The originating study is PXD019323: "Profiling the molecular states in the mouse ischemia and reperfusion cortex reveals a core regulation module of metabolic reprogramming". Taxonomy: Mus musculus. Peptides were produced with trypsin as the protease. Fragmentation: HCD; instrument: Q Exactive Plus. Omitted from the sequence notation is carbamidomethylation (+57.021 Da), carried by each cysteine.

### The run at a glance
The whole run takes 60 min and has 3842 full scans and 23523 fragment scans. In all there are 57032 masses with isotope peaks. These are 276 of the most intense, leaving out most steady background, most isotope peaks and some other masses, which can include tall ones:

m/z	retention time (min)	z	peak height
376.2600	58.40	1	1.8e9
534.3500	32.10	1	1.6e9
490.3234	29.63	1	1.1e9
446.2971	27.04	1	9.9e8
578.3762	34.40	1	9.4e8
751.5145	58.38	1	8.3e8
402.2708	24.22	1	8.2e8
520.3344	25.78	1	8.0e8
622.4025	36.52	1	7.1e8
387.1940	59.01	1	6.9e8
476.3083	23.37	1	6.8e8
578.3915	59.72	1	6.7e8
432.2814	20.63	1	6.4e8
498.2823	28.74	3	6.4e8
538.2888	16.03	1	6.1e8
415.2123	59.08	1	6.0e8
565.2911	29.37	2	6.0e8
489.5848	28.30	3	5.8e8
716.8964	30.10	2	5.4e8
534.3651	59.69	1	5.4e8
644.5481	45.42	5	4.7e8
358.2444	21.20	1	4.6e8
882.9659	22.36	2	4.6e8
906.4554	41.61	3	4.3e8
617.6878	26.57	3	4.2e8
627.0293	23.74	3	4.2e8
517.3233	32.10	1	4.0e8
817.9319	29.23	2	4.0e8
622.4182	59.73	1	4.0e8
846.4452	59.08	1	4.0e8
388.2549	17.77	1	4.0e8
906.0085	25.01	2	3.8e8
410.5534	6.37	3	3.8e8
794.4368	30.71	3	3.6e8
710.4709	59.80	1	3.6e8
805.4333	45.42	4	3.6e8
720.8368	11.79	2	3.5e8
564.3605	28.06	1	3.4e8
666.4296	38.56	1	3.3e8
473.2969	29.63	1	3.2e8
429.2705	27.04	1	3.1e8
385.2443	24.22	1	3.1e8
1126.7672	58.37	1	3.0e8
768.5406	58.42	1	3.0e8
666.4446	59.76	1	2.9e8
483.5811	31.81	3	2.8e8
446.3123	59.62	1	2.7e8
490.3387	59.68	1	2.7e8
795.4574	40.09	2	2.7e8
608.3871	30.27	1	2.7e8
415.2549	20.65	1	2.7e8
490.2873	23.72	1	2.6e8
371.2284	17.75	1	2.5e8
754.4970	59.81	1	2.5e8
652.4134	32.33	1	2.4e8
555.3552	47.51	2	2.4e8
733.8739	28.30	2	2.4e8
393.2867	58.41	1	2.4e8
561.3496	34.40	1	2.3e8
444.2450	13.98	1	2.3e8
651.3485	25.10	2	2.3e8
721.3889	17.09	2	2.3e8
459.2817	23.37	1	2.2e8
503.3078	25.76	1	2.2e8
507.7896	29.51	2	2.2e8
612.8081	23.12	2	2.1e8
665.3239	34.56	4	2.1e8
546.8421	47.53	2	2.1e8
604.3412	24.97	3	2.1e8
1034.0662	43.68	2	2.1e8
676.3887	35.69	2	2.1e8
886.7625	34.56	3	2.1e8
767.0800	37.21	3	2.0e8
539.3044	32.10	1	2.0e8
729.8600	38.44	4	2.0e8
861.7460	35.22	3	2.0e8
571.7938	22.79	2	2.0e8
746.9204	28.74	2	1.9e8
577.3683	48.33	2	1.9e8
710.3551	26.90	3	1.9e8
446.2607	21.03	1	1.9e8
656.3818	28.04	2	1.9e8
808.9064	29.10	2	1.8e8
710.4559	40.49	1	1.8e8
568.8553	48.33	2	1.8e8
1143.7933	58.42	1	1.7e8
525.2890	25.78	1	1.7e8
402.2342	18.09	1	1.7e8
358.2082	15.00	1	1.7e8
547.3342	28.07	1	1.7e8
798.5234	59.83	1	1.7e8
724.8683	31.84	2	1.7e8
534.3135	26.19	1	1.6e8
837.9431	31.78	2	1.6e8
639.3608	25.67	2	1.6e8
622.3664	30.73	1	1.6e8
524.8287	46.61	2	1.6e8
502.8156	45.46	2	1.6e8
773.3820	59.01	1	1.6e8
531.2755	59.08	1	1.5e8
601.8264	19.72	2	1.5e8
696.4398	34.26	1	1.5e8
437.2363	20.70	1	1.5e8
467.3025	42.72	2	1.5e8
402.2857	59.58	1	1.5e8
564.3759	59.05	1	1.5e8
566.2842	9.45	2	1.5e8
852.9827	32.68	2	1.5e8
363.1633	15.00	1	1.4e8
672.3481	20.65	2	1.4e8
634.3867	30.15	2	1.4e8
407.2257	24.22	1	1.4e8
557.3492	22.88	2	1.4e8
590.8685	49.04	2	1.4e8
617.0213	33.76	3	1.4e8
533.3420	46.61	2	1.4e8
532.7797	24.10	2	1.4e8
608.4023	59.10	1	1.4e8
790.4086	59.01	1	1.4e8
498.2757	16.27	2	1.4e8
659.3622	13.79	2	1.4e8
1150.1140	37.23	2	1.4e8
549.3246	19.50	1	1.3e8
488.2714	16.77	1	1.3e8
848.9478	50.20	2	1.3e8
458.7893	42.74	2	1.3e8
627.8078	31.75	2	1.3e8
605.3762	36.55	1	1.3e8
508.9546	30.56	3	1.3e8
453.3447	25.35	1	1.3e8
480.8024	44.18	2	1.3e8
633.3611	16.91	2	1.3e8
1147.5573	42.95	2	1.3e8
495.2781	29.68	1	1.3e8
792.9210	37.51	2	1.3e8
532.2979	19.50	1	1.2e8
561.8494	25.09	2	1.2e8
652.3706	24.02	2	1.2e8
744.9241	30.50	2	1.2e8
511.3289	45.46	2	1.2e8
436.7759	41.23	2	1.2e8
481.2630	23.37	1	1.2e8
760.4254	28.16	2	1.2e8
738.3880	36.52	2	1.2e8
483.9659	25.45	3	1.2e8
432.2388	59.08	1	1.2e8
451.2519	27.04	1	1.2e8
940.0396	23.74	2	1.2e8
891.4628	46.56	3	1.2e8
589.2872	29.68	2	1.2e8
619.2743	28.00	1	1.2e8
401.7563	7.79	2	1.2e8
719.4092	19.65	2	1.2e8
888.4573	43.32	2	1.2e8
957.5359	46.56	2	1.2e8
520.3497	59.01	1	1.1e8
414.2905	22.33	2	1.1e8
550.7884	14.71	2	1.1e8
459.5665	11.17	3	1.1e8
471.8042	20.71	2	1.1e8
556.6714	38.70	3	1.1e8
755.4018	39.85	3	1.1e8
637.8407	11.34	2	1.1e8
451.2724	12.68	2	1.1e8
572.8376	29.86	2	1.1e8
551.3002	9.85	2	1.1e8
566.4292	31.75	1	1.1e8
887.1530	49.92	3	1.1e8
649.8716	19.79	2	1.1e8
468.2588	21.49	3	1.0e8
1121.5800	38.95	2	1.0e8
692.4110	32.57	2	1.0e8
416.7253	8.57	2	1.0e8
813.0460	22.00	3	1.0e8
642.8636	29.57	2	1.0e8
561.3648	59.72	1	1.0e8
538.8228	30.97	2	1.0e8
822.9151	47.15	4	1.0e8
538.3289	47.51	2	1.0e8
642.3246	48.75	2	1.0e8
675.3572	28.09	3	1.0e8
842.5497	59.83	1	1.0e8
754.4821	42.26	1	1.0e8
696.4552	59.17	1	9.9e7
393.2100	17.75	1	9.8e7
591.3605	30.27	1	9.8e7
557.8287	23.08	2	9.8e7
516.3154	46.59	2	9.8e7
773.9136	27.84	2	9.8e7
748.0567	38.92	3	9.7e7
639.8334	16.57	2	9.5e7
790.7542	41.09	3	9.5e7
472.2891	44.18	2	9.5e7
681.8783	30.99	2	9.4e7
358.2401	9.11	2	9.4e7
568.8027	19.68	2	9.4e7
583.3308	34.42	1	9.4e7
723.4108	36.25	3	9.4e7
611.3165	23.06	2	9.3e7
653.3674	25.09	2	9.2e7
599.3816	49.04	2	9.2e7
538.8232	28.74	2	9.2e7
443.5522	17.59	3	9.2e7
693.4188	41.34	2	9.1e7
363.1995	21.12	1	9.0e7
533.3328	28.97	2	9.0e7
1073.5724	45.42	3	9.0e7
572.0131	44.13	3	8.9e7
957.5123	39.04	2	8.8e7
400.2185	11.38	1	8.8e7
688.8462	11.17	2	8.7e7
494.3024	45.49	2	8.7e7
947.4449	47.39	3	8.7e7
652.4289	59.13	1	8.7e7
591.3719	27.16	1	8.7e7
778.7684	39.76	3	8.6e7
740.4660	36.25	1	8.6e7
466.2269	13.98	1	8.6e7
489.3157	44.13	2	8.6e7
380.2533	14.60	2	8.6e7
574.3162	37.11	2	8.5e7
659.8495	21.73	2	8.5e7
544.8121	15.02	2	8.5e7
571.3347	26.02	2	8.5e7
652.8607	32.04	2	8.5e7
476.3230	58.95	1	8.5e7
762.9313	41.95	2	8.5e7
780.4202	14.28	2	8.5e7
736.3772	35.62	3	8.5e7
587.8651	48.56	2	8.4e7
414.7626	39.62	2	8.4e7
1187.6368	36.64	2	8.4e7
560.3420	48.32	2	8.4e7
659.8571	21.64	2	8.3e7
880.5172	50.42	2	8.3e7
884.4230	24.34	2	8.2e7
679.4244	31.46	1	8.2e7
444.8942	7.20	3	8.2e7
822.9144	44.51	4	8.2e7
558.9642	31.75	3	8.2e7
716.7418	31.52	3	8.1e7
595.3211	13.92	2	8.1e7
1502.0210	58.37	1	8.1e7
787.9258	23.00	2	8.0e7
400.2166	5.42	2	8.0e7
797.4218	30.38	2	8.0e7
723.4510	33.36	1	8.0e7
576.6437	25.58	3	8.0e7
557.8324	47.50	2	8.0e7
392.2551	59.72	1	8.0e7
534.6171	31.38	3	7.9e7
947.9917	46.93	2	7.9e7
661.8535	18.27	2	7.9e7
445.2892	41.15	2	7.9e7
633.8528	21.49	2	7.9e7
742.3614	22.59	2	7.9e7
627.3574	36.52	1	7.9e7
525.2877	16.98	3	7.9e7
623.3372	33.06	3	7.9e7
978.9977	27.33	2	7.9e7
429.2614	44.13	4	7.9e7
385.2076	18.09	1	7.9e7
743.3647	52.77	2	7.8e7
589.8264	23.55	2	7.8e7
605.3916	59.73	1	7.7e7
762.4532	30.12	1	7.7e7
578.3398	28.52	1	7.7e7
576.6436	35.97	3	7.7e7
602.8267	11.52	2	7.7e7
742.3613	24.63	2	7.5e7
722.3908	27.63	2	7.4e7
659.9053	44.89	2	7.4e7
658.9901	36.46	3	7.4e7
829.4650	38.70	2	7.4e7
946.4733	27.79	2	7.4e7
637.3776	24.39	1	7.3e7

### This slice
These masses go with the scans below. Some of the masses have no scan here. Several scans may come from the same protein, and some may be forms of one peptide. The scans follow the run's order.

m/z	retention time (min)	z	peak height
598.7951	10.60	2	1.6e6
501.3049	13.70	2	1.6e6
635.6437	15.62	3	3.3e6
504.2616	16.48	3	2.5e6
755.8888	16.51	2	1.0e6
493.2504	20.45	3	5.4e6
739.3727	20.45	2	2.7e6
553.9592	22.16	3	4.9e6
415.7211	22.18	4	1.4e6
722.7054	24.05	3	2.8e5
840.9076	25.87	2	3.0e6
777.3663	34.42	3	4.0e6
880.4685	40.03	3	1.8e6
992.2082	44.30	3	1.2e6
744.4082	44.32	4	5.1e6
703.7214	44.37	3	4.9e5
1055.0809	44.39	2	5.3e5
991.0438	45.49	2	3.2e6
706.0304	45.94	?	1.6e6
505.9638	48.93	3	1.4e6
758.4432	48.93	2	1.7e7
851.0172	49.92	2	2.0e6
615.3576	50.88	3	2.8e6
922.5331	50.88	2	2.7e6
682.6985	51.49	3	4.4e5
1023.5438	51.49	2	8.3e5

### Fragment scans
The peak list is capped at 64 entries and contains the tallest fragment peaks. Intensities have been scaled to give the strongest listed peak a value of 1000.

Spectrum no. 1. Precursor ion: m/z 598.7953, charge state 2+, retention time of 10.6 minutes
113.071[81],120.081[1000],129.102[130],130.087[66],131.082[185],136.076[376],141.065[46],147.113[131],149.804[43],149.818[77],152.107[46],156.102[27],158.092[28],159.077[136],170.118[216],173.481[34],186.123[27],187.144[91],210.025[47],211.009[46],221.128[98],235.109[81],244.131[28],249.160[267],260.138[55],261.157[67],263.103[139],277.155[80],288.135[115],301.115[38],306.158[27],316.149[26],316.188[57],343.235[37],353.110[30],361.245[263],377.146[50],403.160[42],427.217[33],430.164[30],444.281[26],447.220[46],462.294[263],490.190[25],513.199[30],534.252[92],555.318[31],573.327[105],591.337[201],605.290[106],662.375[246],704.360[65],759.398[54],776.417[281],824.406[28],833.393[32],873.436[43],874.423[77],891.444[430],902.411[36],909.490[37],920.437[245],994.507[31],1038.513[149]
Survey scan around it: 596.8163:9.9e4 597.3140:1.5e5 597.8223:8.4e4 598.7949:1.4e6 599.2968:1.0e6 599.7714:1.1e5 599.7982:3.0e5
Suggested sequence: GTFDNAETK(hib)K 0.90
Source protein: Cytoplasmic dynein 1 heavy chain 1 (Dync1h1, Q9JHU4)
Annotated peaks: 120.081 = immonium F; 129.102 = y1-H2O+; 130.087 = y1-NH3+; 131.082 = a2+; 141.065 = b2-H2O+; 147.113 = y1+; 159.077 = b2+; 235.109 = int. FD-CO; 263.103 = int. FD; 288.135 = b3-H2O+; 301.115 = int. DNA; 316.188 = int. TK(hib); 343.235 = y2-H2O+; 361.245 = y2+; 377.146 = int. FDN; 403.160 = b4-H2O+; 444.281 = y3-H2O+; 462.294 = y3+; 573.327 = y4-H2O+; 591.337 = y4+; 662.375 = y5+; 776.417 = y6+; 873.436 = y7-H2O+; 874.423 = y7-NH3+; 891.444 = y7+; 1038.513 = y8+

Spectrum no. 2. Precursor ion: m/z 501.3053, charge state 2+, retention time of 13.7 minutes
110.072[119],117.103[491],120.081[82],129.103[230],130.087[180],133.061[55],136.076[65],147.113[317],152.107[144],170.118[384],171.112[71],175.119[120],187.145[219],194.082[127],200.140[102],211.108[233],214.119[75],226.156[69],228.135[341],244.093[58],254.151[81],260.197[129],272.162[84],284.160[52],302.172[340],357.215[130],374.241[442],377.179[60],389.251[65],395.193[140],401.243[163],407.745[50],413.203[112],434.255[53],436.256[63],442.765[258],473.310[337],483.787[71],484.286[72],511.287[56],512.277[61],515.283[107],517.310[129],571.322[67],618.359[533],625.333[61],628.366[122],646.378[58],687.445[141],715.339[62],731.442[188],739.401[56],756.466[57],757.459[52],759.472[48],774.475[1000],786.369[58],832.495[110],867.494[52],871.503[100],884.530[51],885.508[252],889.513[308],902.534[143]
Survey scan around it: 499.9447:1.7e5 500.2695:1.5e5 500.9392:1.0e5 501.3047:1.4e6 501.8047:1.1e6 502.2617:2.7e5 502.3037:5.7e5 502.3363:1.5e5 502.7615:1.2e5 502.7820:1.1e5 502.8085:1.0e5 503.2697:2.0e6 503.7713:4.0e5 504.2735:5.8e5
Suggested sequence: VQSK(hib)VNLK 0.90
Source protein: Cytoplasmic dynein 1 heavy chain 1 (Dync1h1, Q9JHU4)
Annotated peaks: 129.103 = y1-H2O+; 130.087 = y1-NH3+; 147.113 = y1+; 200.140 = a2+; 211.108 = b2-NH3+; 214.119 = int. VN; 228.135 = b2+; 260.197 = y2+; 284.160 = int. SK(hib)-H2O; 302.172 = int. SK(hib); 357.215 = y3-NH3+; 374.241 = y3+; 401.243 = int. SK(hib)V; 442.765 = y7-H2O++; 473.310 = y4+; 511.287 = b4-H2O+; 512.277 = b4-NH3+; 515.283 = int. SK(hib)VN; 628.366 = b5+; 687.445 = y5+; 756.466 = y6-H2O+; 774.475 = y6+; 884.530 = y7-H2O+; 885.508 = y7-NH3+; 902.534 = y7+

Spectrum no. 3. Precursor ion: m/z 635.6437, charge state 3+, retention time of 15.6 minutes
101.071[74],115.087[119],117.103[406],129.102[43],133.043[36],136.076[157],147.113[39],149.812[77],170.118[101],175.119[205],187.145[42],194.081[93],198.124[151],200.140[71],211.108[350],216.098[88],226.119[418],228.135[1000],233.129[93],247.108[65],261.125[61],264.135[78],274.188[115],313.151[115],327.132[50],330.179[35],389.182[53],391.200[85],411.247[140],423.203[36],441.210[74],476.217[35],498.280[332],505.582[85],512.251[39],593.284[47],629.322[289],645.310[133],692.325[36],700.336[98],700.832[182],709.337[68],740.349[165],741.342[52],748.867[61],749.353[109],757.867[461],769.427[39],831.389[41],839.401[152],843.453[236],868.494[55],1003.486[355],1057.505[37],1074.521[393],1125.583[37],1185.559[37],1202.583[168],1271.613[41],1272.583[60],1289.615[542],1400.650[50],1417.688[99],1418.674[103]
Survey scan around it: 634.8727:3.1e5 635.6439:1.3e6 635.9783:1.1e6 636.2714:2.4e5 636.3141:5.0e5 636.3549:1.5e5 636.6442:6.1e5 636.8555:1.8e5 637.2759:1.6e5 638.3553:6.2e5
Suggested sequence: VQYPQSQACK(hib)MSHVR 0.90
Source protein: Cytoplasmic dynein 1 heavy chain 1 (Dync1h1, Q9JHU4)
Annotated peaks: 101.071 = immonium Q; 133.043 = immonium C(cam); 136.076 = immonium Y; 175.119 = y1+; 198.124 = int. PQ-CO; 200.140 = a2+; 211.108 = b2-NH3+; 216.098 = int. QS; 226.119 = int. PQ; 228.135 = b2+; 233.129 = int. YP-CO; 261.125 = int. YP; 274.188 = y2+; 313.151 = int. PQS; 389.182 = int. QYP; 391.200 = b3+; 411.247 = y3+; 441.210 = int. PQSQ; 476.217 = int. YPQS; 498.280 = y4+; 505.582 = y12+++; 512.251 = int. PQSQA; 593.284 = y9-NH3++; 629.322 = y5+; 645.310 = y10++; 700.336 = y11-H2O++; 700.832 = y11-NH3++; 709.337 = y11++; 748.867 = y12-H2O++; 749.353 = y12-NH3++; 757.867 = y12++; 839.401 = y13++; 843.453 = y6+; 1003.486 = y7+; 1057.505 = y8-NH3+; 1074.521 = y8+; 1185.559 = y9-NH3+; 1202.583 = y9+; 1271.613 = y10-H2O+; 1272.583 = y10-NH3+; 1289.615 = y10+; 1400.650 = y11-NH3+

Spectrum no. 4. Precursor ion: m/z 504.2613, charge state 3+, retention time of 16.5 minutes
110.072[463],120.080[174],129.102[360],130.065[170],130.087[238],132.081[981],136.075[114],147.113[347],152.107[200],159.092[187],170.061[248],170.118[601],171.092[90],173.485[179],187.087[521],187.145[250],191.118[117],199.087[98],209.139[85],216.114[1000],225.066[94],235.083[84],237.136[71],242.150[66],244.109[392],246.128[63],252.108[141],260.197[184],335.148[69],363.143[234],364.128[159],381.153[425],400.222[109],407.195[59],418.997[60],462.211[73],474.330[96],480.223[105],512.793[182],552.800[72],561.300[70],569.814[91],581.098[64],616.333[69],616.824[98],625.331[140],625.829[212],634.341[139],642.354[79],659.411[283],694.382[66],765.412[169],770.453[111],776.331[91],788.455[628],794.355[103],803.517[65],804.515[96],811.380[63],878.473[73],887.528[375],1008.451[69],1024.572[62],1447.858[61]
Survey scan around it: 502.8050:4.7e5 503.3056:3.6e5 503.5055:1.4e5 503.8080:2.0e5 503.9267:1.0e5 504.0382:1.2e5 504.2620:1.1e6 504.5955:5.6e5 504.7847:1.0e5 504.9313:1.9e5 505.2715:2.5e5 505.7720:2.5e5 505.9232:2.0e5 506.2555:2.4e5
Suggested sequence: GWENHVEGQK(hib)LK 0.90
Source protein: Cytoplasmic dynein 1 heavy chain 1 (Dync1h1, Q9JHU4)
Annotated peaks: 110.072 = immonium H; 129.102 = y1-H2O+; 130.087 = y1-NH3+; 147.113 = y1+; 159.092 = immonium W; 209.139 = int. HV-CO; 216.114 = a2+; 237.136 = int. HV; 244.109 = b2+; 252.108 = int. NH; 260.197 = y2+; 363.143 = int. ENH-H2O; 381.153 = int. ENH; 400.222 = int. GQK(hib); 474.330 = y3+; 480.223 = int. ENHV; 512.793 = y8++; 561.300 = y9-NH3++; 569.814 = y9++; 625.331 = y10-H2O++; 625.829 = y10-NH3++; 634.341 = y10++; 659.411 = y5+; 770.453 = y6-H2O+; 788.455 = y6+; 887.528 = y7+; 1024.572 = y8+

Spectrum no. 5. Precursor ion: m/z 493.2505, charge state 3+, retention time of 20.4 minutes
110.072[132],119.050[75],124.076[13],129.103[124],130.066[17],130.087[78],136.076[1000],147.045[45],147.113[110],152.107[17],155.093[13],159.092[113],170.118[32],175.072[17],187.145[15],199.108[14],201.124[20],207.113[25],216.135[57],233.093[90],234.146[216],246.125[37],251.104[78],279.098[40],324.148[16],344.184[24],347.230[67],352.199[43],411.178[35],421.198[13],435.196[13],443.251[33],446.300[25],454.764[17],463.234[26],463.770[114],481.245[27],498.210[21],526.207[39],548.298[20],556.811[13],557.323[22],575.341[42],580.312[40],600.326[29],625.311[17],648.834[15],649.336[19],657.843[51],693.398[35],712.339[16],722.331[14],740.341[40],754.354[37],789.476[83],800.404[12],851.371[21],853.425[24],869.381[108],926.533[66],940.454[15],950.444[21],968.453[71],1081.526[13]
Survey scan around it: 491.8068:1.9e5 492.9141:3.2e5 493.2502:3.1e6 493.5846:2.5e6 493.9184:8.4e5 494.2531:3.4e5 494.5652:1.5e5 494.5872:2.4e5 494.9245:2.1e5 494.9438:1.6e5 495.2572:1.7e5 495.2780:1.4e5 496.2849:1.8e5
Suggested sequence: YDSWHK(hib)EVLSK 0.90
Source protein: Cytoplasmic dynein 1 heavy chain 1 (Dync1h1, Q9JHU4)
Annotated peaks: 110.072 = immonium H; 129.103 = y1-H2O+; 130.087 = y1-NH3+; 136.076 = immonium Y; 147.113 = y1+; 159.092 = immonium W; 201.124 = int. LS; 216.135 = y2-H2O+; 234.146 = y2+; 251.104 = a2+; 279.098 = b2+; 324.148 = int. WH; 344.184 = int. K(hib)E; 347.230 = y3+; 352.199 = int. HK(hib); 411.178 = int. SWH; 443.251 = int. K(hib)EV; 446.300 = y4+; 454.764 = y7-H2O++; 463.234 = int. HK(hib)E-H2O; 463.770 = y7++; 481.245 = int. HK(hib)E; 526.207 = int. DSWH; 548.298 = y8-NH3++; 556.811 = y8++; 575.341 = y5+; 580.312 = int. HK(hib)EV; 600.326 = y9++; 625.311 = int. SWHK(hib); 648.834 = y10-H2O++; 649.336 = y10-H2O++ M+1; 657.843 = y10++; 789.476 = y6+; 926.533 = y7+

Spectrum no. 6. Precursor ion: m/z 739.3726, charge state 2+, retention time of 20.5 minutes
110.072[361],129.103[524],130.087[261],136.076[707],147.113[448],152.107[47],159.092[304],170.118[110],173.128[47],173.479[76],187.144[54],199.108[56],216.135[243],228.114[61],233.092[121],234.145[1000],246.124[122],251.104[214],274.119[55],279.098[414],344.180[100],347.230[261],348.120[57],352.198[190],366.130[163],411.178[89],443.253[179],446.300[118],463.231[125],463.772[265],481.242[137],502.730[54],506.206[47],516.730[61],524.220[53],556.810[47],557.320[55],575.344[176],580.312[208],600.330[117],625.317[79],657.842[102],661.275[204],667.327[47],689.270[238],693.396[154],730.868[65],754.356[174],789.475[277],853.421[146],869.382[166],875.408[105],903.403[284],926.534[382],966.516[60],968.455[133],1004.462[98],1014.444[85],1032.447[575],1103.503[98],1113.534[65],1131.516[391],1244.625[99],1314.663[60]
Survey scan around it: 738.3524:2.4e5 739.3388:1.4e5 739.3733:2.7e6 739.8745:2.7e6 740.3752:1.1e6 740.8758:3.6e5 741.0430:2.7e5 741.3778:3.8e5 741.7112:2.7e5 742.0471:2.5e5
The same neutral mass as scan 5, in a different charge state and at about the same time. Recurring here: that scan's y4+, y5+, y6+, y7+, y7++, y8++, y9++ and y10++.
Suggested sequence: YDSWHK(hib)EVLSK 0.90
Source protein: Cytoplasmic dynein 1 heavy chain 1 (Dync1h1, Q9JHU4)
Annotated peaks: 110.072 = immonium H; 129.103 = y1-H2O+; 130.087 = y1-NH3+; 136.076 = immonium Y; 147.113 = y1+; 159.092 = immonium W; 216.135 = y2-H2O+; 234.145 = y2+; 246.124 = int. SW-CO; 251.104 = a2+; 274.119 = int. SW; 279.098 = b2+; 344.180 = int. K(hib)E; 347.230 = y3+; 348.120 = b3-H2O+; 352.198 = int. HK(hib); 366.130 = b3+; 411.178 = int. SWH; 443.253 = int. K(hib)EV; 446.300 = y4+; 463.231 = int. HK(hib)E-H2O; 463.772 = y7++; 481.242 = int. HK(hib)E; 516.730 = b7++; 556.810 = y8++; 575.344 = y5+; 580.312 = int. HK(hib)EV; 600.330 = y9++; 657.842 = y10++; 661.275 = a5+; 667.327 = int. WHK(hib)E; 689.270 = b5+; 789.475 = y6+; 875.408 = a6+; 903.403 = b6+; 926.534 = y7+; 1014.444 = b7-H2O+; 1032.447 = b7+; 1131.516 = b8+; 1314.663 = y10+

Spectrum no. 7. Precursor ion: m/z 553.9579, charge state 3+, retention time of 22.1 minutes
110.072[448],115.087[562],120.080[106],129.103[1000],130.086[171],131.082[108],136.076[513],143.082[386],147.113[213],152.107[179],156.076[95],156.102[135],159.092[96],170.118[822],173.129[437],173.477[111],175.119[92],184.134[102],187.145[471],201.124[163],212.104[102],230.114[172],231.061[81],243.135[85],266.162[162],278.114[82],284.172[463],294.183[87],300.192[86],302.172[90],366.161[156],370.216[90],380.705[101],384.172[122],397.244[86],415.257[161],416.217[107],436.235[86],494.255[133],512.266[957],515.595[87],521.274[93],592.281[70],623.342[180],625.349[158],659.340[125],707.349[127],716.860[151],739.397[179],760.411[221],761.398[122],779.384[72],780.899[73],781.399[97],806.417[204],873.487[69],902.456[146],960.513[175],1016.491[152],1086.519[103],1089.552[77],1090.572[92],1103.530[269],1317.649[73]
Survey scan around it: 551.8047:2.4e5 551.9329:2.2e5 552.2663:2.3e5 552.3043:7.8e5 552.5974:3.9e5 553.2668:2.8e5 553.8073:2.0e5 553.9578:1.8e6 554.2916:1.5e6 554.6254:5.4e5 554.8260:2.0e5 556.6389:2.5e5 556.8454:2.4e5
Suggested sequence: VKDDIESLHDK(hib)FK 0.85
Source protein: Cytoplasmic dynein 1 heavy chain 1 (Dync1h1, Q9JHU4)
Annotated peaks: 110.072 = immonium H; 120.080 = immonium F; 129.103 = y1-H2O+; 130.086 = y1-NH3+; 147.113 = y1+; 294.183 = y2+; 380.705 = y5++; 623.342 = y4+; 659.340 = y10++; 716.860 = y11++; 760.411 = y5+; 780.899 = y12++; 781.399 = y12++ M+1; 873.487 = y6+; 960.513 = y7+; 1089.552 = y8+; 1317.649 = y10+

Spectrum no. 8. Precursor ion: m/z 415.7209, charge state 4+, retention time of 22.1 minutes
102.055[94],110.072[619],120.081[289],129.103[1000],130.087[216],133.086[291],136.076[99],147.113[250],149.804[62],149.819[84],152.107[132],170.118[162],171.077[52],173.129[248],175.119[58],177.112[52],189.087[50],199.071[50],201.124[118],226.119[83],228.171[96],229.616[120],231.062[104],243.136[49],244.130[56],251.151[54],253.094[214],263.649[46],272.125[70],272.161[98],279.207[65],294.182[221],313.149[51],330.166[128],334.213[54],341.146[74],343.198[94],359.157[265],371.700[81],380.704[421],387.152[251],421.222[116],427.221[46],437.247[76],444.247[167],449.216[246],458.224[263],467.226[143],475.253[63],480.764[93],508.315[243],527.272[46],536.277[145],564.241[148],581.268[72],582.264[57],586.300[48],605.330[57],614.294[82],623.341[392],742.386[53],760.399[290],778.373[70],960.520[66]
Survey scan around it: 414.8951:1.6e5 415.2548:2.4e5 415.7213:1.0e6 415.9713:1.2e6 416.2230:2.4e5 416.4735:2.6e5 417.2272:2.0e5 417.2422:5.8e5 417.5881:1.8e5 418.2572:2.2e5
The same neutral mass as scan 7, at another charge and at about the same time. Recurring here: that scan's y1+, y2+, y4+, y5+, y5++ and y7+.
Suggested sequence: VKDDIESLHDK(hib)FK 0.90
Source protein: Cytoplasmic dynein 1 heavy chain 1 (Dync1h1, Q9JHU4)
Annotated peaks: 102.055 = immonium E; 110.072 = immonium H; 120.081 = immonium F; 129.103 = y1-H2O+; 130.087 = y1-NH3+; 147.113 = y1+; 173.129 = int. SL-CO; 201.124 = int. SL; 228.171 = b2+; 229.616 = b4++; 231.062 = int. DD; 243.136 = int. IE; 244.130 = int. KD; 251.151 = int. LH; 253.094 = int. HD; 294.182 = y2+; 330.166 = int. DK(hib); 343.198 = b3+; 359.157 = int. KDD; 371.700 = y5-H2O++; 380.704 = y5++; 437.247 = y6++; 458.224 = b4+; 467.226 = int. HDK(hib); 480.764 = y7++; 508.315 = y3+; 536.277 = y8-H2O++; 605.330 = y4-H2O+; 614.294 = int. HDK(hib)F; 623.341 = y4+; 742.386 = y5-H2O+; 760.399 = y5+; 960.520 = y7+

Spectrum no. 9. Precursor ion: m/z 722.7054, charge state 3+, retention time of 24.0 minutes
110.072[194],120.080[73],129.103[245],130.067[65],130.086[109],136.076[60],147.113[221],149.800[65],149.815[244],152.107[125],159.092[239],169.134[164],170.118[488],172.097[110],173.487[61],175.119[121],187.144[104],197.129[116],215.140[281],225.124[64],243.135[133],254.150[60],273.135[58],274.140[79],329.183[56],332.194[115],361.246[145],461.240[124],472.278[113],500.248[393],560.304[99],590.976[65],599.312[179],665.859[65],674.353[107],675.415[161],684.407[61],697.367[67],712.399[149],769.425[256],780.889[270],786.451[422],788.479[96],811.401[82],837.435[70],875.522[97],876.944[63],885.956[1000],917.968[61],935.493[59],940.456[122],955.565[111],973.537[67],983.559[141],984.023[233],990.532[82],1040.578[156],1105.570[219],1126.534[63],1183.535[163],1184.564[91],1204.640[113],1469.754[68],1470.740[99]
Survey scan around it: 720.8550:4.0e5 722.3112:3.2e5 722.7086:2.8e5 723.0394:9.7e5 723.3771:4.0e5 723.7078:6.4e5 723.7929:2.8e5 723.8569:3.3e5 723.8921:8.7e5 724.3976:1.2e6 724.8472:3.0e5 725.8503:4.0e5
Suggested sequence: RVEDVLGK(hib)GWENHVEGQK 0.90
Source protein: Cytoplasmic dynein 1 heavy chain 1 (Dync1h1, Q9JHU4)
Annotated peaks: 110.072 = immonium H; 120.080 = b2-NH3++; 129.103 = y1-H2O+; 130.086 = y1-NH3+; 147.113 = y1+; 159.092 = immonium W; 329.183 = int. GK(hib)G; 332.194 = y3+; 461.240 = y4+; 500.248 = b4+; 560.304 = y5+; 599.312 = b5+; 684.407 = a6+; 697.367 = y6+; 712.399 = b6+; 769.425 = b7+; 811.401 = y7+; 917.968 = b15++; 940.456 = y8+; 955.565 = a8+; 983.559 = b8+; 1040.578 = b9+; 1126.534 = y9+; 1183.535 = y10+; 1469.754 = b12+

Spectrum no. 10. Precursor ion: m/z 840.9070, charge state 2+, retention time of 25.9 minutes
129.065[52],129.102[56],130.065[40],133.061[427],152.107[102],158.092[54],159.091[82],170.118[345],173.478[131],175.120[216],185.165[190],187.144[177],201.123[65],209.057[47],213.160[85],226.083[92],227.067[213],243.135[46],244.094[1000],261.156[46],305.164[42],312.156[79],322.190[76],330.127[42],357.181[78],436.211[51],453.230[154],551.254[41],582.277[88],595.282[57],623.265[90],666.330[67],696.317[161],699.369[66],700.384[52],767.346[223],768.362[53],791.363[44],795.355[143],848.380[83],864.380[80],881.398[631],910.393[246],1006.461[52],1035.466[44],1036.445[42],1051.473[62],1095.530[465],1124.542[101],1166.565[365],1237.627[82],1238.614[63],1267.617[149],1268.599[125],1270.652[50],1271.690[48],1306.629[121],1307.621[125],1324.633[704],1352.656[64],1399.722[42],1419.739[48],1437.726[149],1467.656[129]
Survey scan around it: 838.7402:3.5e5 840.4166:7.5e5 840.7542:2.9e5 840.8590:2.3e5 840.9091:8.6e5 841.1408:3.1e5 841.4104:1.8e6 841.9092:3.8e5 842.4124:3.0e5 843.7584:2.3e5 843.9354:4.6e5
Suggested sequence: DQLGTAK(hib)NANEMFR 0.90
Source protein: Cytoplasmic dynein 1 heavy chain 1 (Dync1h1, Q9JHU4)
Annotated peaks: 158.092 = y1-NH3+; 175.120 = y1+; 226.083 = b2-H2O+; 227.067 = b2-NH3+; 244.094 = b2+; 305.164 = y2-NH3+; 322.190 = y2+; 357.181 = b3+; 453.230 = y3+; 582.277 = y4+; 696.317 = y5+; 767.346 = y6+; 864.380 = y7-NH3+; 881.398 = y7+; 1095.530 = y8+; 1166.565 = y9+; 1267.617 = y10+; 1306.629 = y11-H2O+; 1307.621 = y11-NH3+; 1324.633 = y11+; 1437.726 = y12+

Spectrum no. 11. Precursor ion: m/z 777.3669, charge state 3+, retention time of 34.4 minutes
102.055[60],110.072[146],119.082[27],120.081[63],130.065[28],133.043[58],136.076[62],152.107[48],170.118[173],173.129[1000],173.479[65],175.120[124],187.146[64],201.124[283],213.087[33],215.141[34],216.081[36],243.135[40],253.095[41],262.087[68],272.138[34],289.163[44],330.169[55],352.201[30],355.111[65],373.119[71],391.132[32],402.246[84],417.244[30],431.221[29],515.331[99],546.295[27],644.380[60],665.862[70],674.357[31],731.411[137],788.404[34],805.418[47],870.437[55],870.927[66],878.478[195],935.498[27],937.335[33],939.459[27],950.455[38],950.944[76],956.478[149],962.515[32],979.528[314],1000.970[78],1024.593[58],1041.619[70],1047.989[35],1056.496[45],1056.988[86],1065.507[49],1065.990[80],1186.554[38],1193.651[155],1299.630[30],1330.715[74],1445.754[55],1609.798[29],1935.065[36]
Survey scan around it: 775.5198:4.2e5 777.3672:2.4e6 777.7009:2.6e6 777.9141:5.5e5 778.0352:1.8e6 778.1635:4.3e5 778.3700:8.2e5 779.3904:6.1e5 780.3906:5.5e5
Suggested sequence: SLETCMYDHK(hib)TFSEILNR 0.90
Source protein: Cytoplasmic dynein 1 heavy chain 1 (Dync1h1, Q9JHU4)
Annotated peaks: 102.055 = immonium E; 110.072 = immonium H; 120.081 = immonium F; 133.043 = immonium C(cam); 136.076 = immonium Y; 173.129 = a2+; 175.120 = y1+; 201.124 = b2+; 215.141 = int. LE-CO; 243.135 = int. LE; 253.095 = int. DH; 262.087 = int. TC; 272.138 = y2-NH3+; 289.163 = y2+; 330.169 = b3+; 352.201 = int. HK(hib); 373.119 = int. ETC-H2O; 391.132 = int. ETC; 402.246 = y3+; 431.221 = b4+; 515.331 = y4+; 644.380 = y5+; 665.862 = y10++; 731.411 = y6+; 870.437 = y13++; 878.478 = y7+; 950.455 = y14++; 962.515 = y8-NH3+; 979.528 = y8+; 1000.970 = y15++; 1056.496 = y16-H2O++; 1056.988 = y16-NH3++; 1065.507 = y16++; 1193.651 = y9+; 1330.715 = y10+; 1445.754 = y11+

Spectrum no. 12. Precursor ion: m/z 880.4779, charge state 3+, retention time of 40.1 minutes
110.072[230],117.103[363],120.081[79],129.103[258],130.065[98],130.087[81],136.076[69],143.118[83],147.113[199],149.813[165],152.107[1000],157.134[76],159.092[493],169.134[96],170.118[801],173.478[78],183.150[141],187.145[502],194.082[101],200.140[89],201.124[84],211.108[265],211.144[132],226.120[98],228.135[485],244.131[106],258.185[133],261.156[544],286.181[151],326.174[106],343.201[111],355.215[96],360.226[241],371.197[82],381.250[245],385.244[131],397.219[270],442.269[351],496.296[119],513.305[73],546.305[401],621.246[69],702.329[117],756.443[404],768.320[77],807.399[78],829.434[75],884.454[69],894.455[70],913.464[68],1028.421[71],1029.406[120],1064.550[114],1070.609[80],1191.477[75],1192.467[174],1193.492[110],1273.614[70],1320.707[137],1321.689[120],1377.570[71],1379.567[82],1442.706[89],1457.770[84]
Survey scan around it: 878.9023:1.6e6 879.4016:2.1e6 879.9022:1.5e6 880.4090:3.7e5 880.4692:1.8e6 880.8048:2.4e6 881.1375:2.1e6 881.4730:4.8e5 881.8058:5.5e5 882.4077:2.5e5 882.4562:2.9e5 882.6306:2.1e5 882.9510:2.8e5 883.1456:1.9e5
Suggested sequence: VQK(hib)AVDDLNLHSYSNLPIWVNK 0.90
Source protein: Cytoplasmic dynein 1 heavy chain 1 (Dync1h1, Q9JHU4)
Annotated peaks: 110.072 = immonium H; 129.103 = y1-H2O+; 130.087 = y1-NH3+; 136.076 = immonium Y; 147.113 = y1+; 159.092 = immonium W; 200.140 = a2+; 211.108 = b2-NH3+; 228.135 = b2+; 244.131 = y2-NH3+; 261.156 = y2+; 343.201 = y3-NH3+; 360.226 = y3+; 385.244 = int. K(hib)AV; 442.269 = b3+; 496.296 = int. PIWV; 513.305 = b4+; 546.305 = y4+; 756.443 = y6+; 1070.609 = y9+; 1320.707 = y11+; 1457.770 = y12+

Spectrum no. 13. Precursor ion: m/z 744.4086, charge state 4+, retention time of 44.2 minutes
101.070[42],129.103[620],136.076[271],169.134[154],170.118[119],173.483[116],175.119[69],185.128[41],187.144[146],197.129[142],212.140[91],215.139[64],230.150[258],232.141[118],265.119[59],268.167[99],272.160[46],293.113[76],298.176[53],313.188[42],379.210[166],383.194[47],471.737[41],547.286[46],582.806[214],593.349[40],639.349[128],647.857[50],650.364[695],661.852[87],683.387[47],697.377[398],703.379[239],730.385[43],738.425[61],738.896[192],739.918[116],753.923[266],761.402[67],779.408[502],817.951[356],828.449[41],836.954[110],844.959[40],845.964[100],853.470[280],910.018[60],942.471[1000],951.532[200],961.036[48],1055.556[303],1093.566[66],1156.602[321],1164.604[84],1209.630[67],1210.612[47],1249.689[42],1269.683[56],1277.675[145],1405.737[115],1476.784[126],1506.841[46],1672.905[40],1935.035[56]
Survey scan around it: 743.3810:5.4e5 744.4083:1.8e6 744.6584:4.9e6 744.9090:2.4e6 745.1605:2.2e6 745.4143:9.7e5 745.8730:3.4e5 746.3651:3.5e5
Suggested sequence: TKPVTGNLRPEEALQALTIYEGK(hib)FGR 0.90
Source protein: Cytoplasmic dynein 1 heavy chain 1 (Dync1h1, Q9JHU4)
Annotated peaks: 101.070 = immonium Q; 136.076 = immonium Y; 169.134 = int. PV-CO; 175.119 = y1+; 185.128 = int. AL; 187.144 = int. LT-CO; 197.129 = int. PV; 212.140 = b2-H2O+; 215.139 = int. LT; 230.150 = b2+; 232.141 = y2+; 265.119 = int. YE-CO; 272.160 = int. GK(hib); 293.113 = int. YE; 298.176 = int. PVT; 313.188 = int. ALQ; 379.210 = y3+; 471.737 = y7++; 593.349 = y4+; 650.364 = y5+; 661.852 = b12++; 697.377 = b13++; 753.923 = b14++; 761.402 = y6-H2O+; 779.408 = y6+; 817.951 = b15++; 844.959 = b16-NH3++; 853.470 = b16++; 910.018 = b17++; 942.471 = y7+; 951.532 = b18-H2O++; 1055.556 = y8+; 1156.602 = y9+; 1269.683 = y10+; 1506.841 = b14+

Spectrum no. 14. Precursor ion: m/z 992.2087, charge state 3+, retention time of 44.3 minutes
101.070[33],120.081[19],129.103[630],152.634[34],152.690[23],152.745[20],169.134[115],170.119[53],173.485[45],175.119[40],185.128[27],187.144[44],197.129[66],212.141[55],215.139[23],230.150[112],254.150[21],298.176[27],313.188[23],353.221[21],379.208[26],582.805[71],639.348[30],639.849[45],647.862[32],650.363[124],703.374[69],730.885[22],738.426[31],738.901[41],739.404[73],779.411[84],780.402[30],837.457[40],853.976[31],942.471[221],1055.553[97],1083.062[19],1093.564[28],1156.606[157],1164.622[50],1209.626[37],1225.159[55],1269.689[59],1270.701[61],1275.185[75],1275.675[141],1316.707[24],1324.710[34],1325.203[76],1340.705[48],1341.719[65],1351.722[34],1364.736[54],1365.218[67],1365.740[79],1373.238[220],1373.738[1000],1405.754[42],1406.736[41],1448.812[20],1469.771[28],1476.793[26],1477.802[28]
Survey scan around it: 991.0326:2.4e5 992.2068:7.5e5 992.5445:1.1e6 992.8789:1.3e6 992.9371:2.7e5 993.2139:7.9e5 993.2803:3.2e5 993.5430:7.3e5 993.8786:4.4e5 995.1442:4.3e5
Suggested sequence: TKPVTGNLRPEEALQALTIYEGK(hib)FGR 0.40
Source protein: Cytoplasmic dynein 1 heavy chain 1 (Dync1h1, Q9JHU4), if the peptide is right
Annotated peaks: 101.070 = immonium Q; 120.081 = immonium F; 175.119 = y1+; 212.141 = b2-H2O+; 230.150 = b2+; 298.176 = int. PVT; 313.188 = int. ALQ; 379.208 = y3+; 650.363 = y5+; 779.411 = y6+; 942.471 = y7+; 1055.553 = y8+; 1156.606 = y9+; 1269.689 = y10+; 1270.701 = y10+ M+1; 1275.185 = y22++; 1324.710 = y23++; 1325.203 = y23++ M+1; 1364.736 = y24-NH3++; 1373.238 = y24++

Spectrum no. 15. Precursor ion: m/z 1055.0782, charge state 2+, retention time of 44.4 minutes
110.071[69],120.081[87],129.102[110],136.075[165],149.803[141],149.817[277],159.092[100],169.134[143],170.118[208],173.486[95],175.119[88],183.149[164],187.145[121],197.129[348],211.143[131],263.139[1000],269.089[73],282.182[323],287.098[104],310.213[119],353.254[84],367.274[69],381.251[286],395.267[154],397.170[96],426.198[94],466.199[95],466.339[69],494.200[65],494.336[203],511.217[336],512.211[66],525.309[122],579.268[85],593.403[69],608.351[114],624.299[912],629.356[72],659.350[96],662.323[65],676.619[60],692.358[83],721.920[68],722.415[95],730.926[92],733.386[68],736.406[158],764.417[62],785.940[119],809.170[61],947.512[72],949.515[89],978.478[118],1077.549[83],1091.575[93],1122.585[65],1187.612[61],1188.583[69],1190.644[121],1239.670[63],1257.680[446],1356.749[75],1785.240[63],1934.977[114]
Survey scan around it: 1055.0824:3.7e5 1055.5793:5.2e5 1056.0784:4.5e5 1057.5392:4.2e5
Suggested sequence: VPLAIVNK(hib)AHQANQLYPF 0.90
Source protein: Cytoplasmic dynein 1 heavy chain 1 (Dync1h1, Q9JHU4)
Annotated peaks: 110.071 = immonium H; 120.081 = immonium F; 136.075 = immonium Y; 169.134 = a2+; 197.129 = b2+; 263.139 = y2+; 282.182 = int. PLA; 310.213 = b3+; 353.254 = a4+; 381.251 = b4+; 395.267 = int. PLAI; 426.198 = y3+; 466.339 = a5+; 494.336 = b5+; 593.403 = b6+; 721.920 = b13++; 722.415 = b13++ M+1; 785.940 = b14++; 1188.583 = y10+

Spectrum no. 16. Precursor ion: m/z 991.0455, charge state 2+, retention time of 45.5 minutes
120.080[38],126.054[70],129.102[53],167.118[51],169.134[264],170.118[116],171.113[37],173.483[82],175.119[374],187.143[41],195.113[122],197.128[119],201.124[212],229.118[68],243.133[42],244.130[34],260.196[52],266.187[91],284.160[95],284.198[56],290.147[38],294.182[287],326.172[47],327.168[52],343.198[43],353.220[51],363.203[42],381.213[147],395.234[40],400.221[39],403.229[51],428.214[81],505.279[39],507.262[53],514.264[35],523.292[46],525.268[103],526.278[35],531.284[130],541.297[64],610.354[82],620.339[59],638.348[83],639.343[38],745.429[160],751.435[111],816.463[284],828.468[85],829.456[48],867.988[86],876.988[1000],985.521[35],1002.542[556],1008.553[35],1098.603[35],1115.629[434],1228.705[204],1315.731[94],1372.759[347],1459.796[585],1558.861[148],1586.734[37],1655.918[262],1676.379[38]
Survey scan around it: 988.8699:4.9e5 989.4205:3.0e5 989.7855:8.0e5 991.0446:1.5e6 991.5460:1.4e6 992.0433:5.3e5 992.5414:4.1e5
Suggested sequence: DLPPVSGSIIWAK(hib)QIDR 0.90
Source protein: Cytoplasmic dynein 1 heavy chain 1 (Dync1h1, Q9JHU4)
Annotated peaks: 167.118 = int. PP-CO; 169.134 = int. PV-CO; 175.119 = y1+; 195.113 = int. PP; 197.128 = int. PV; 201.124 = a2+; 229.118 = b2+; 244.130 = int. VSG; 284.160 = int. PVS; 290.147 = y2+; 294.182 = int. PPV; 326.172 = b3+; 343.198 = int. K(hib)Q; 381.213 = int. PPVS; 403.229 = y3+; 428.214 = int. PVSGS; 514.264 = y4-NH3+; 525.268 = int. PPVSGS; 531.284 = y4+; 541.297 = int. PVSGSI; 745.429 = y5+; 816.463 = y6+; 828.468 = y14++; 867.988 = y15-H2O++; 876.988 = y15++; 985.521 = y7-NH3+; 1002.542 = y7+; 1098.603 = y8-NH3+; 1115.629 = y8+; 1228.705 = y9+; 1315.731 = y10+; 1372.759 = y11+; 1459.796 = y12+; 1558.861 = y13+; 1655.918 = y14+

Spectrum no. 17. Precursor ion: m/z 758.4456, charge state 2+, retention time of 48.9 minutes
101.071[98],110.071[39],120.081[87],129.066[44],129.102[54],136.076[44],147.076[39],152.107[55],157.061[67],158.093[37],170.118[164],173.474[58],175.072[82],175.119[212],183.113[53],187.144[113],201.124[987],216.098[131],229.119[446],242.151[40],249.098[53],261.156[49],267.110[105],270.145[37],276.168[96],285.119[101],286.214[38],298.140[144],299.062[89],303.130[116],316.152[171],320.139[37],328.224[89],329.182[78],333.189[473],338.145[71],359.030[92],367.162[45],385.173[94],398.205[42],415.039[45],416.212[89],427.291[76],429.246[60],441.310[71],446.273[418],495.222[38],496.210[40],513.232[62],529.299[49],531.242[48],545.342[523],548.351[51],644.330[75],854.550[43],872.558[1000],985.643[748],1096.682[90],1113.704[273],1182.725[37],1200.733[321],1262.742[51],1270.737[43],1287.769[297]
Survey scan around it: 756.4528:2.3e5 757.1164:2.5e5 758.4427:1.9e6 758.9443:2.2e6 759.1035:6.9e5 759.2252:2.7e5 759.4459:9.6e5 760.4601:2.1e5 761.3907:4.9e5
Suggested sequence: DLSSQLLK(hib)VLGTR 0.90
Source protein: Cytoplasmic dynein 1 heavy chain 1 (Dync1h1, Q9JHU4)
Annotated peaks: 101.071 = immonium Q; 147.076 = int. SS-CO; 157.061 = int. SS-H2O; 158.093 = y1-NH3+; 175.072 = int. SS; 175.119 = y1+; 201.124 = a2+; 216.098 = int. SQ; 229.119 = b2+; 242.151 = int. QL; 276.168 = y2+; 285.119 = int. SSQ-H2O; 298.140 = b3-H2O+; 303.130 = int. SSQ; 316.152 = b3+; 328.224 = int. LK(hib); 329.182 = int. SQL; 333.189 = y3+; 385.173 = b4-H2O+; 416.212 = int. LSSQ; 427.291 = int. LK(hib)V; 429.246 = y4-NH3+; 441.310 = int. LLK(hib); 446.273 = y4+; 513.232 = b5-H2O+; 531.242 = b5+; 545.342 = y5+; 548.351 = y9-H2O++; 644.330 = b6+; 854.550 = y7-H2O+; 872.558 = y7+; 985.643 = y8+; 1096.682 = y9-NH3+; 1113.704 = y9+; 1182.725 = y10-H2O+; 1200.733 = y10+; 1270.737 = y11-NH3+; 1287.769 = y11+

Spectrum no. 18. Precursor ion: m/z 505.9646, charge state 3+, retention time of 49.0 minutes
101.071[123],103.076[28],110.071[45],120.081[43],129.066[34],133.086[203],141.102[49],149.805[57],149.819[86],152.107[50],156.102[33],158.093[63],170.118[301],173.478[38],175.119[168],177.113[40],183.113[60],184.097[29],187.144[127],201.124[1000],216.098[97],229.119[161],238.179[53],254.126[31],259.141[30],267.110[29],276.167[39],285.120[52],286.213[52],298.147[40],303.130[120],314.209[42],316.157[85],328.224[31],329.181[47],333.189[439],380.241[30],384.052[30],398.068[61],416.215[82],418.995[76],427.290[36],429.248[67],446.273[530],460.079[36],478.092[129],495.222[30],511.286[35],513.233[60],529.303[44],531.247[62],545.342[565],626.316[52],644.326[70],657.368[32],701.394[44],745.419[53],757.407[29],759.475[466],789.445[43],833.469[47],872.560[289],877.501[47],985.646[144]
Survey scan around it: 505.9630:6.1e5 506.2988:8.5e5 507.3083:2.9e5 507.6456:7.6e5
The same neutral mass as scan 17, in a different charge state and at about the same time. Shared peaks include scan 17's b6+, y1+, y2+, y3+, y4+, y5+, y7+ and y8+.
Suggested sequence: DLSSQLLK(hib)VLGTR 0.90
Source protein: Cytoplasmic dynein 1 heavy chain 1 (Dync1h1, Q9JHU4)
Annotated peaks: 101.071 = immonium Q; 158.093 = y1-NH3+; 175.119 = y1+; 201.124 = a2+; 216.098 = int. SQ; 229.119 = b2+; 259.141 = y2-NH3+; 276.167 = y2+; 285.120 = int. SSQ-H2O; 286.213 = int. K(hib)V-CO; 303.130 = int. SSQ; 314.209 = int. K(hib)V; 328.224 = int. LK(hib); 329.181 = int. SQL; 333.189 = y3+; 380.241 = y6++; 416.215 = int. LSSQ; 427.290 = int. LK(hib)V; 429.248 = y4-NH3+; 446.273 = y4+; 513.233 = b5-H2O+; 531.247 = b5+; 545.342 = y5+; 626.316 = b6-H2O+; 644.326 = b6+; 757.407 = b7+; 759.475 = y6+; 872.560 = y7+; 985.646 = y8+

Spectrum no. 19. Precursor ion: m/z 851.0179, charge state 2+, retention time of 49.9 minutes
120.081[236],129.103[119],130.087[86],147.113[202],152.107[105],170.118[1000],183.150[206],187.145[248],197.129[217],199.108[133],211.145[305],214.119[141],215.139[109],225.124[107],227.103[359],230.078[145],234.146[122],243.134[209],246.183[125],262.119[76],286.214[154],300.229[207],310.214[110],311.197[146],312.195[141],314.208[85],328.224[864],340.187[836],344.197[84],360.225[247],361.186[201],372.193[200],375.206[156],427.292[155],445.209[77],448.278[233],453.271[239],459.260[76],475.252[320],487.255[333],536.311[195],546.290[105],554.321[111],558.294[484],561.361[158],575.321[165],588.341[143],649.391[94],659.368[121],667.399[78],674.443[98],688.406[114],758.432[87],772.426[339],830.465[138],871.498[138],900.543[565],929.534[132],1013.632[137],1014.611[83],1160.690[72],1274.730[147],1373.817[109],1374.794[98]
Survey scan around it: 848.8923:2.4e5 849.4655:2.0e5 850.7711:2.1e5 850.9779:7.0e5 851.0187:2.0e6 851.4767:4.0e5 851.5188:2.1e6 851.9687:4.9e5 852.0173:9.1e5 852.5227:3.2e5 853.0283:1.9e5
Suggested sequence: LK(hib)VNFLPEIITLSK 0.90
Source protein: Cytoplasmic dynein 1 heavy chain 1 (Dync1h1, Q9JHU4)
Annotated peaks: 120.081 = immonium F; 129.103 = y1-H2O+; 130.087 = y1-NH3+; 147.113 = y1+; 234.146 = y2+; 300.229 = a2+; 310.214 = b2-H2O+; 311.197 = b2-NH3+; 328.224 = b2+; 340.187 = int. LPE; 361.186 = int. VNF; 375.206 = int. NFL; 427.292 = b3+; 448.278 = y4+; 453.271 = int. LPEI; 487.255 = int. FLPE; 554.321 = int. PEIIT; 561.361 = y5+; 575.321 = int. K(hib)VNF; 674.443 = y6+; 688.406 = b5+; 900.543 = y8+; 1013.632 = y9+; 1160.690 = y10+; 1274.730 = y11+; 1373.817 = y12+

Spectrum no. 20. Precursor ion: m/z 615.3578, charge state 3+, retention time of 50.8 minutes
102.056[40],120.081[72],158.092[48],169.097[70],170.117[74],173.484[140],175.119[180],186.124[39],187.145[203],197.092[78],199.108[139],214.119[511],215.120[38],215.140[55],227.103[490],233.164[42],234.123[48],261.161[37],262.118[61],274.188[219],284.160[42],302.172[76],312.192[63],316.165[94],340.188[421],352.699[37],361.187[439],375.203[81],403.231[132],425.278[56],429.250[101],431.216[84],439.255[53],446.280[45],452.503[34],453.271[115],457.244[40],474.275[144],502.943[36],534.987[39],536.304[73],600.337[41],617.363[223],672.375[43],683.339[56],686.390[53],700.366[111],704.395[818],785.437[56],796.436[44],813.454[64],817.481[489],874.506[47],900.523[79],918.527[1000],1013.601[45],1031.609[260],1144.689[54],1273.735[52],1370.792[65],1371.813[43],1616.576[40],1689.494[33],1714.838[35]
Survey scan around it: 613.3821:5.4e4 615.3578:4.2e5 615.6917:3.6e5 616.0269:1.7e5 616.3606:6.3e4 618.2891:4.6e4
Suggested sequence: VNFLPEIITLSK(hib)EVR 0.90
Source protein: Cytoplasmic dynein 1 heavy chain 1 (Dync1h1, Q9JHU4)
Annotated peaks: 102.056 = immonium E; 120.081 = immonium F; 158.092 = y1-NH3+; 175.119 = y1+; 186.124 = a2+; 187.145 = int. IT-CO; 197.092 = b2-NH3+; 199.108 = int. PE-CO; 214.119 = b2+; 215.140 = int. IT; 227.103 = int. PE; 233.164 = int. FL-CO; 234.123 = int. NF-CO; 261.161 = int. FL; 262.118 = int. NF; 274.188 = y2+; 284.160 = int. SK(hib)-H2O; 302.172 = int. SK(hib); 340.188 = int. LPE; 352.699 = y5++; 361.187 = b3+; 375.203 = int. NFL; 403.231 = y3+; 431.216 = int. SK(hib)E; 446.280 = a4+; 453.271 = int. LPEI; 457.244 = b4-NH3+; 474.275 = b4+; 600.337 = y4-NH3+; 617.363 = y4+; 672.375 = a6+; 683.339 = b6-NH3+; 686.390 = y5-H2O+; 700.366 = b6+; 704.395 = y5+; 813.454 = b7+; 817.481 = y6+; 900.523 = y7-H2O+; 918.527 = y7+; 1013.601 = y8-H2O+; 1031.609 = y8+; 1144.689 = y9+; 1273.735 = y10+; 1370.792 = y11+

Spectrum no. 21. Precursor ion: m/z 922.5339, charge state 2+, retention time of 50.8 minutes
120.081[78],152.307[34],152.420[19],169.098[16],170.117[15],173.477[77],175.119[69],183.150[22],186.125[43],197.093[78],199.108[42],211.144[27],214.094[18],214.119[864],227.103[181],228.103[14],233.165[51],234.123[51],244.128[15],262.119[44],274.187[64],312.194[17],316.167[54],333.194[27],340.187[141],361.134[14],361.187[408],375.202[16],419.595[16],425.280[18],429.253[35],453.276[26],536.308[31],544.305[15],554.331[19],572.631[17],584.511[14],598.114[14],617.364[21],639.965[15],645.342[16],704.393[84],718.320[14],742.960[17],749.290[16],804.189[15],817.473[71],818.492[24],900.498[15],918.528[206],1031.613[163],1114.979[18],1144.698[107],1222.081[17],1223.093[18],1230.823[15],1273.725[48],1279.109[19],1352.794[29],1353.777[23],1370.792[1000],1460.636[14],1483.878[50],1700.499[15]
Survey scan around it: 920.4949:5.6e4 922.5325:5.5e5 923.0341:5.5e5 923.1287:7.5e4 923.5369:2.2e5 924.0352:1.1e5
Same neutral mass as scan 20, in a different charge state and at about the same time. The peaks in common include scan 20's y2+, y4+, y5+, y6+, y7+, y8+, y9+ and y11+.
Suggested sequence: VNFLPEIITLSK(hib)EVR 0.90
Source protein: Cytoplasmic dynein 1 heavy chain 1 (Dync1h1, Q9JHU4)
Annotated peaks: 120.081 = immonium F; 175.119 = y1+; 183.150 = int. LP-CO; 186.125 = a2+; 197.093 = b2-NH3+; 199.108 = int. PE-CO; 211.144 = int. LP; 214.119 = b2+; 227.103 = int. PE; 234.123 = int. NF-CO; 262.119 = int. NF; 274.187 = y2+; 333.194 = a3+; 340.187 = int. LPE; 361.187 = b3+; 375.202 = int. NFL; 617.364 = y4+; 704.393 = y5+; 817.473 = y6+; 918.528 = y7+; 1031.613 = y8+; 1144.698 = y9+; 1353.777 = y11-NH3+; 1370.792 = y11+; 1483.878 = y12+

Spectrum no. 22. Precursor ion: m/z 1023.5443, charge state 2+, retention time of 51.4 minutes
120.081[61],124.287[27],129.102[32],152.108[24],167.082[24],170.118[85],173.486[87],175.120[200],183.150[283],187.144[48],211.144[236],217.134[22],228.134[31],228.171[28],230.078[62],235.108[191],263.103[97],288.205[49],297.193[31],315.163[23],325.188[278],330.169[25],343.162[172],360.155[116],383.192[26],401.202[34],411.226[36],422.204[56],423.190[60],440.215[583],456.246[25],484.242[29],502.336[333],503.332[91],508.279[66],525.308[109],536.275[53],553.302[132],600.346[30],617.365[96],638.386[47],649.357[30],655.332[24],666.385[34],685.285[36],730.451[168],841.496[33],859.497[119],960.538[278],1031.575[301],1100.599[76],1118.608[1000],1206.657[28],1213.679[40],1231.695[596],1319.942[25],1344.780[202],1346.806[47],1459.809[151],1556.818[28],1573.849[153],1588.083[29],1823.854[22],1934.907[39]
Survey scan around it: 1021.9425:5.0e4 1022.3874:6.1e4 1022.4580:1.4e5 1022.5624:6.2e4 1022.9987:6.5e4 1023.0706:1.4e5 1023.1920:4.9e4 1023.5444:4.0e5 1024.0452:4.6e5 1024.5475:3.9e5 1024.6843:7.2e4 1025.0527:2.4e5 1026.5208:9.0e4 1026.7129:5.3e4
Suggested sequence: DFPLNDLLSATELDK(hib)IR 0.90
Source protein: Cytoplasmic dynein 1 heavy chain 1 (Dync1h1, Q9JHU4)
Annotated peaks: 120.081 = immonium F; 175.120 = y1+; 183.150 = int. PL-CO; 211.144 = int. PL; 228.134 = int. LN; 230.078 = int. ND; 235.108 = a2+; 263.103 = b2+; 288.205 = y2+; 325.188 = int. PLN; 330.169 = int. DK(hib); 343.162 = int. LND; 360.155 = b3+; 440.215 = int. PLND; 456.246 = int. LNDL; 502.336 = y3+; 553.302 = int. PLNDL; 617.365 = y4+; 666.385 = int. PLNDLL; 685.285 = b6-NH3+; 730.451 = y5+; 859.497 = y6+; 960.538 = y7+; 1031.575 = y8+; 1100.599 = y9-H2O+; 1118.608 = y9+; 1213.679 = y10-H2O+; 1231.695 = y10+; 1344.780 = y11+; 1459.809 = y12+; 1556.818 = y13-NH3+; 1573.849 = y13+

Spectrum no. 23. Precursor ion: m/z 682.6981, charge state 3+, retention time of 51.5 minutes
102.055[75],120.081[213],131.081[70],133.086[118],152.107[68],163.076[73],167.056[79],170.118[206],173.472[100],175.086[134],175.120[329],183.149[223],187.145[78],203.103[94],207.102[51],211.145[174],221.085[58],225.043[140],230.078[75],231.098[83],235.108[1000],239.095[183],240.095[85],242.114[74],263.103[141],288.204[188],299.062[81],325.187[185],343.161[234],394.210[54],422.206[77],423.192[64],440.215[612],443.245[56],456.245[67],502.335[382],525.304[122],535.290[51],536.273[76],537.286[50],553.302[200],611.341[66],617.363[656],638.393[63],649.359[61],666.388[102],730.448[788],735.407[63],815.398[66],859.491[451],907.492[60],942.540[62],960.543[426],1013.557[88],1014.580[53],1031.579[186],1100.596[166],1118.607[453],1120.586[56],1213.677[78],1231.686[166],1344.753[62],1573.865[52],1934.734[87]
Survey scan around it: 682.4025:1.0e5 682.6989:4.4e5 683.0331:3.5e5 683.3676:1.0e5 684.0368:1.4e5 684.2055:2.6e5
The same neutral mass as scan 22, at another charge and at about the same time. Shared peaks include that scan's y4+, y5+, y6+, y7+, y8+, y9+, y10+ and y13+.
Suggested sequence: DFPLNDLLSATELDK(hib)IR 0.90
Source protein: Cytoplasmic dynein 1 heavy chain 1 (Dync1h1, Q9JHU4)
Annotated peaks: 102.055 = immonium E; 120.081 = immonium F; 175.120 = y1+; 183.149 = int. PL-CO; 203.103 = int. TE-CO; 211.145 = int. PL; 230.078 = int. ND; 231.098 = int. TE; 235.108 = a2+; 263.103 = b2+; 288.204 = y2+; 325.187 = int. PLN; 343.161 = int. LND; 440.215 = int. PLND; 456.245 = int. LNDL; 502.335 = y3+; 553.302 = int. PLNDL; 617.363 = y4+; 666.388 = int. PLNDLL; 730.448 = y5+; 815.398 = b7+; 859.491 = y6+; 942.540 = y7-H2O+; 960.543 = y7+; 1013.557 = y8-H2O+; 1031.579 = y8+; 1100.596 = y9-H2O+; 1118.607 = y9+; 1213.677 = y10-H2O+; 1231.686 = y10+; 1573.865 = y13+

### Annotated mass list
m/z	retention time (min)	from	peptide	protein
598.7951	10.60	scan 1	GTFDNAETK(hib)K	Dync1h1
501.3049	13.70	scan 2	VQSK(hib)VNLK	Dync1h1
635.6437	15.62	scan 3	VQYPQSQACK(hib)MSHVR	Dync1h1
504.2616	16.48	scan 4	GWENHVEGQK(hib)LK	Dync1h1
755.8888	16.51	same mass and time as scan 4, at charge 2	GWENHVEGQK(hib)LK	Dync1h1
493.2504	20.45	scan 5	YDSWHK(hib)EVLSK	Dync1h1
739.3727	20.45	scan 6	YDSWHK(hib)EVLSK	Dync1h1
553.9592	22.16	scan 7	VKDDIESLHDK(hib)FK	Dync1h1
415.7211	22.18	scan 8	VKDDIESLHDK(hib)FK	Dync1h1
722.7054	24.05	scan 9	RVEDVLGK(hib)GWENHVEGQK	Dync1h1
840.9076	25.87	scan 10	DQLGTAK(hib)NANEMFR	Dync1h1
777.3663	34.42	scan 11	SLETCMYDHK(hib)TFSEILNR	Dync1h1
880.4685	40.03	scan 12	VQK(hib)AVDDLNLHSYSNLPIWVNK	Dync1h1
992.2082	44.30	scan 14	TKPVTGNLRPEEALQALTIYEGK(hib)FGR (only a guess)	Dync1h1, if the peptide is right
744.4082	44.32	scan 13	TKPVTGNLRPEEALQALTIYEGK(hib)FGR	Dync1h1
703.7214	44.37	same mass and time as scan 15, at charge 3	VPLAIVNK(hib)AHQANQLYPF	Dync1h1
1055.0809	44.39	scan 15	VPLAIVNK(hib)AHQANQLYPF	Dync1h1
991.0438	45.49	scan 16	DLPPVSGSIIWAK(hib)QIDR	Dync1h1
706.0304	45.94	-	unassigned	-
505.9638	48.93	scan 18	DLSSQLLK(hib)VLGTR	Dync1h1
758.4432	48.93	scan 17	DLSSQLLK(hib)VLGTR	Dync1h1
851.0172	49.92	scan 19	LK(hib)VNFLPEIITLSK	Dync1h1
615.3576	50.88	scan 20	VNFLPEIITLSK(hib)EVR	Dync1h1
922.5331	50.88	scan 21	VNFLPEIITLSK(hib)EVR	Dync1h1
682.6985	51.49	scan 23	DFPLNDLLSATELDK(hib)IR	Dync1h1
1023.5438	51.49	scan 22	DFPLNDLLSATELDK(hib)IR	Dync1h1

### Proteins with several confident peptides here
- Scans 1, 2, 3, 4, 5, 6, 7, 8, 9, 10, 11, 12, 13, 15, 16, 17, 18, 19, 20, 21, 22 and 23: 17 peptides of Cytoplasmic dynein 1 heavy chain 1 (Dync1h1, Q9JHU4). These scans cover residues 336-352, 385-397, 568-581, 610-654, 662-681, 733-749, 758-775, 861-900, 1089-1098, 1110-1128 and 1262-1287 of its 4644 residues. Scan 14 may belong here too.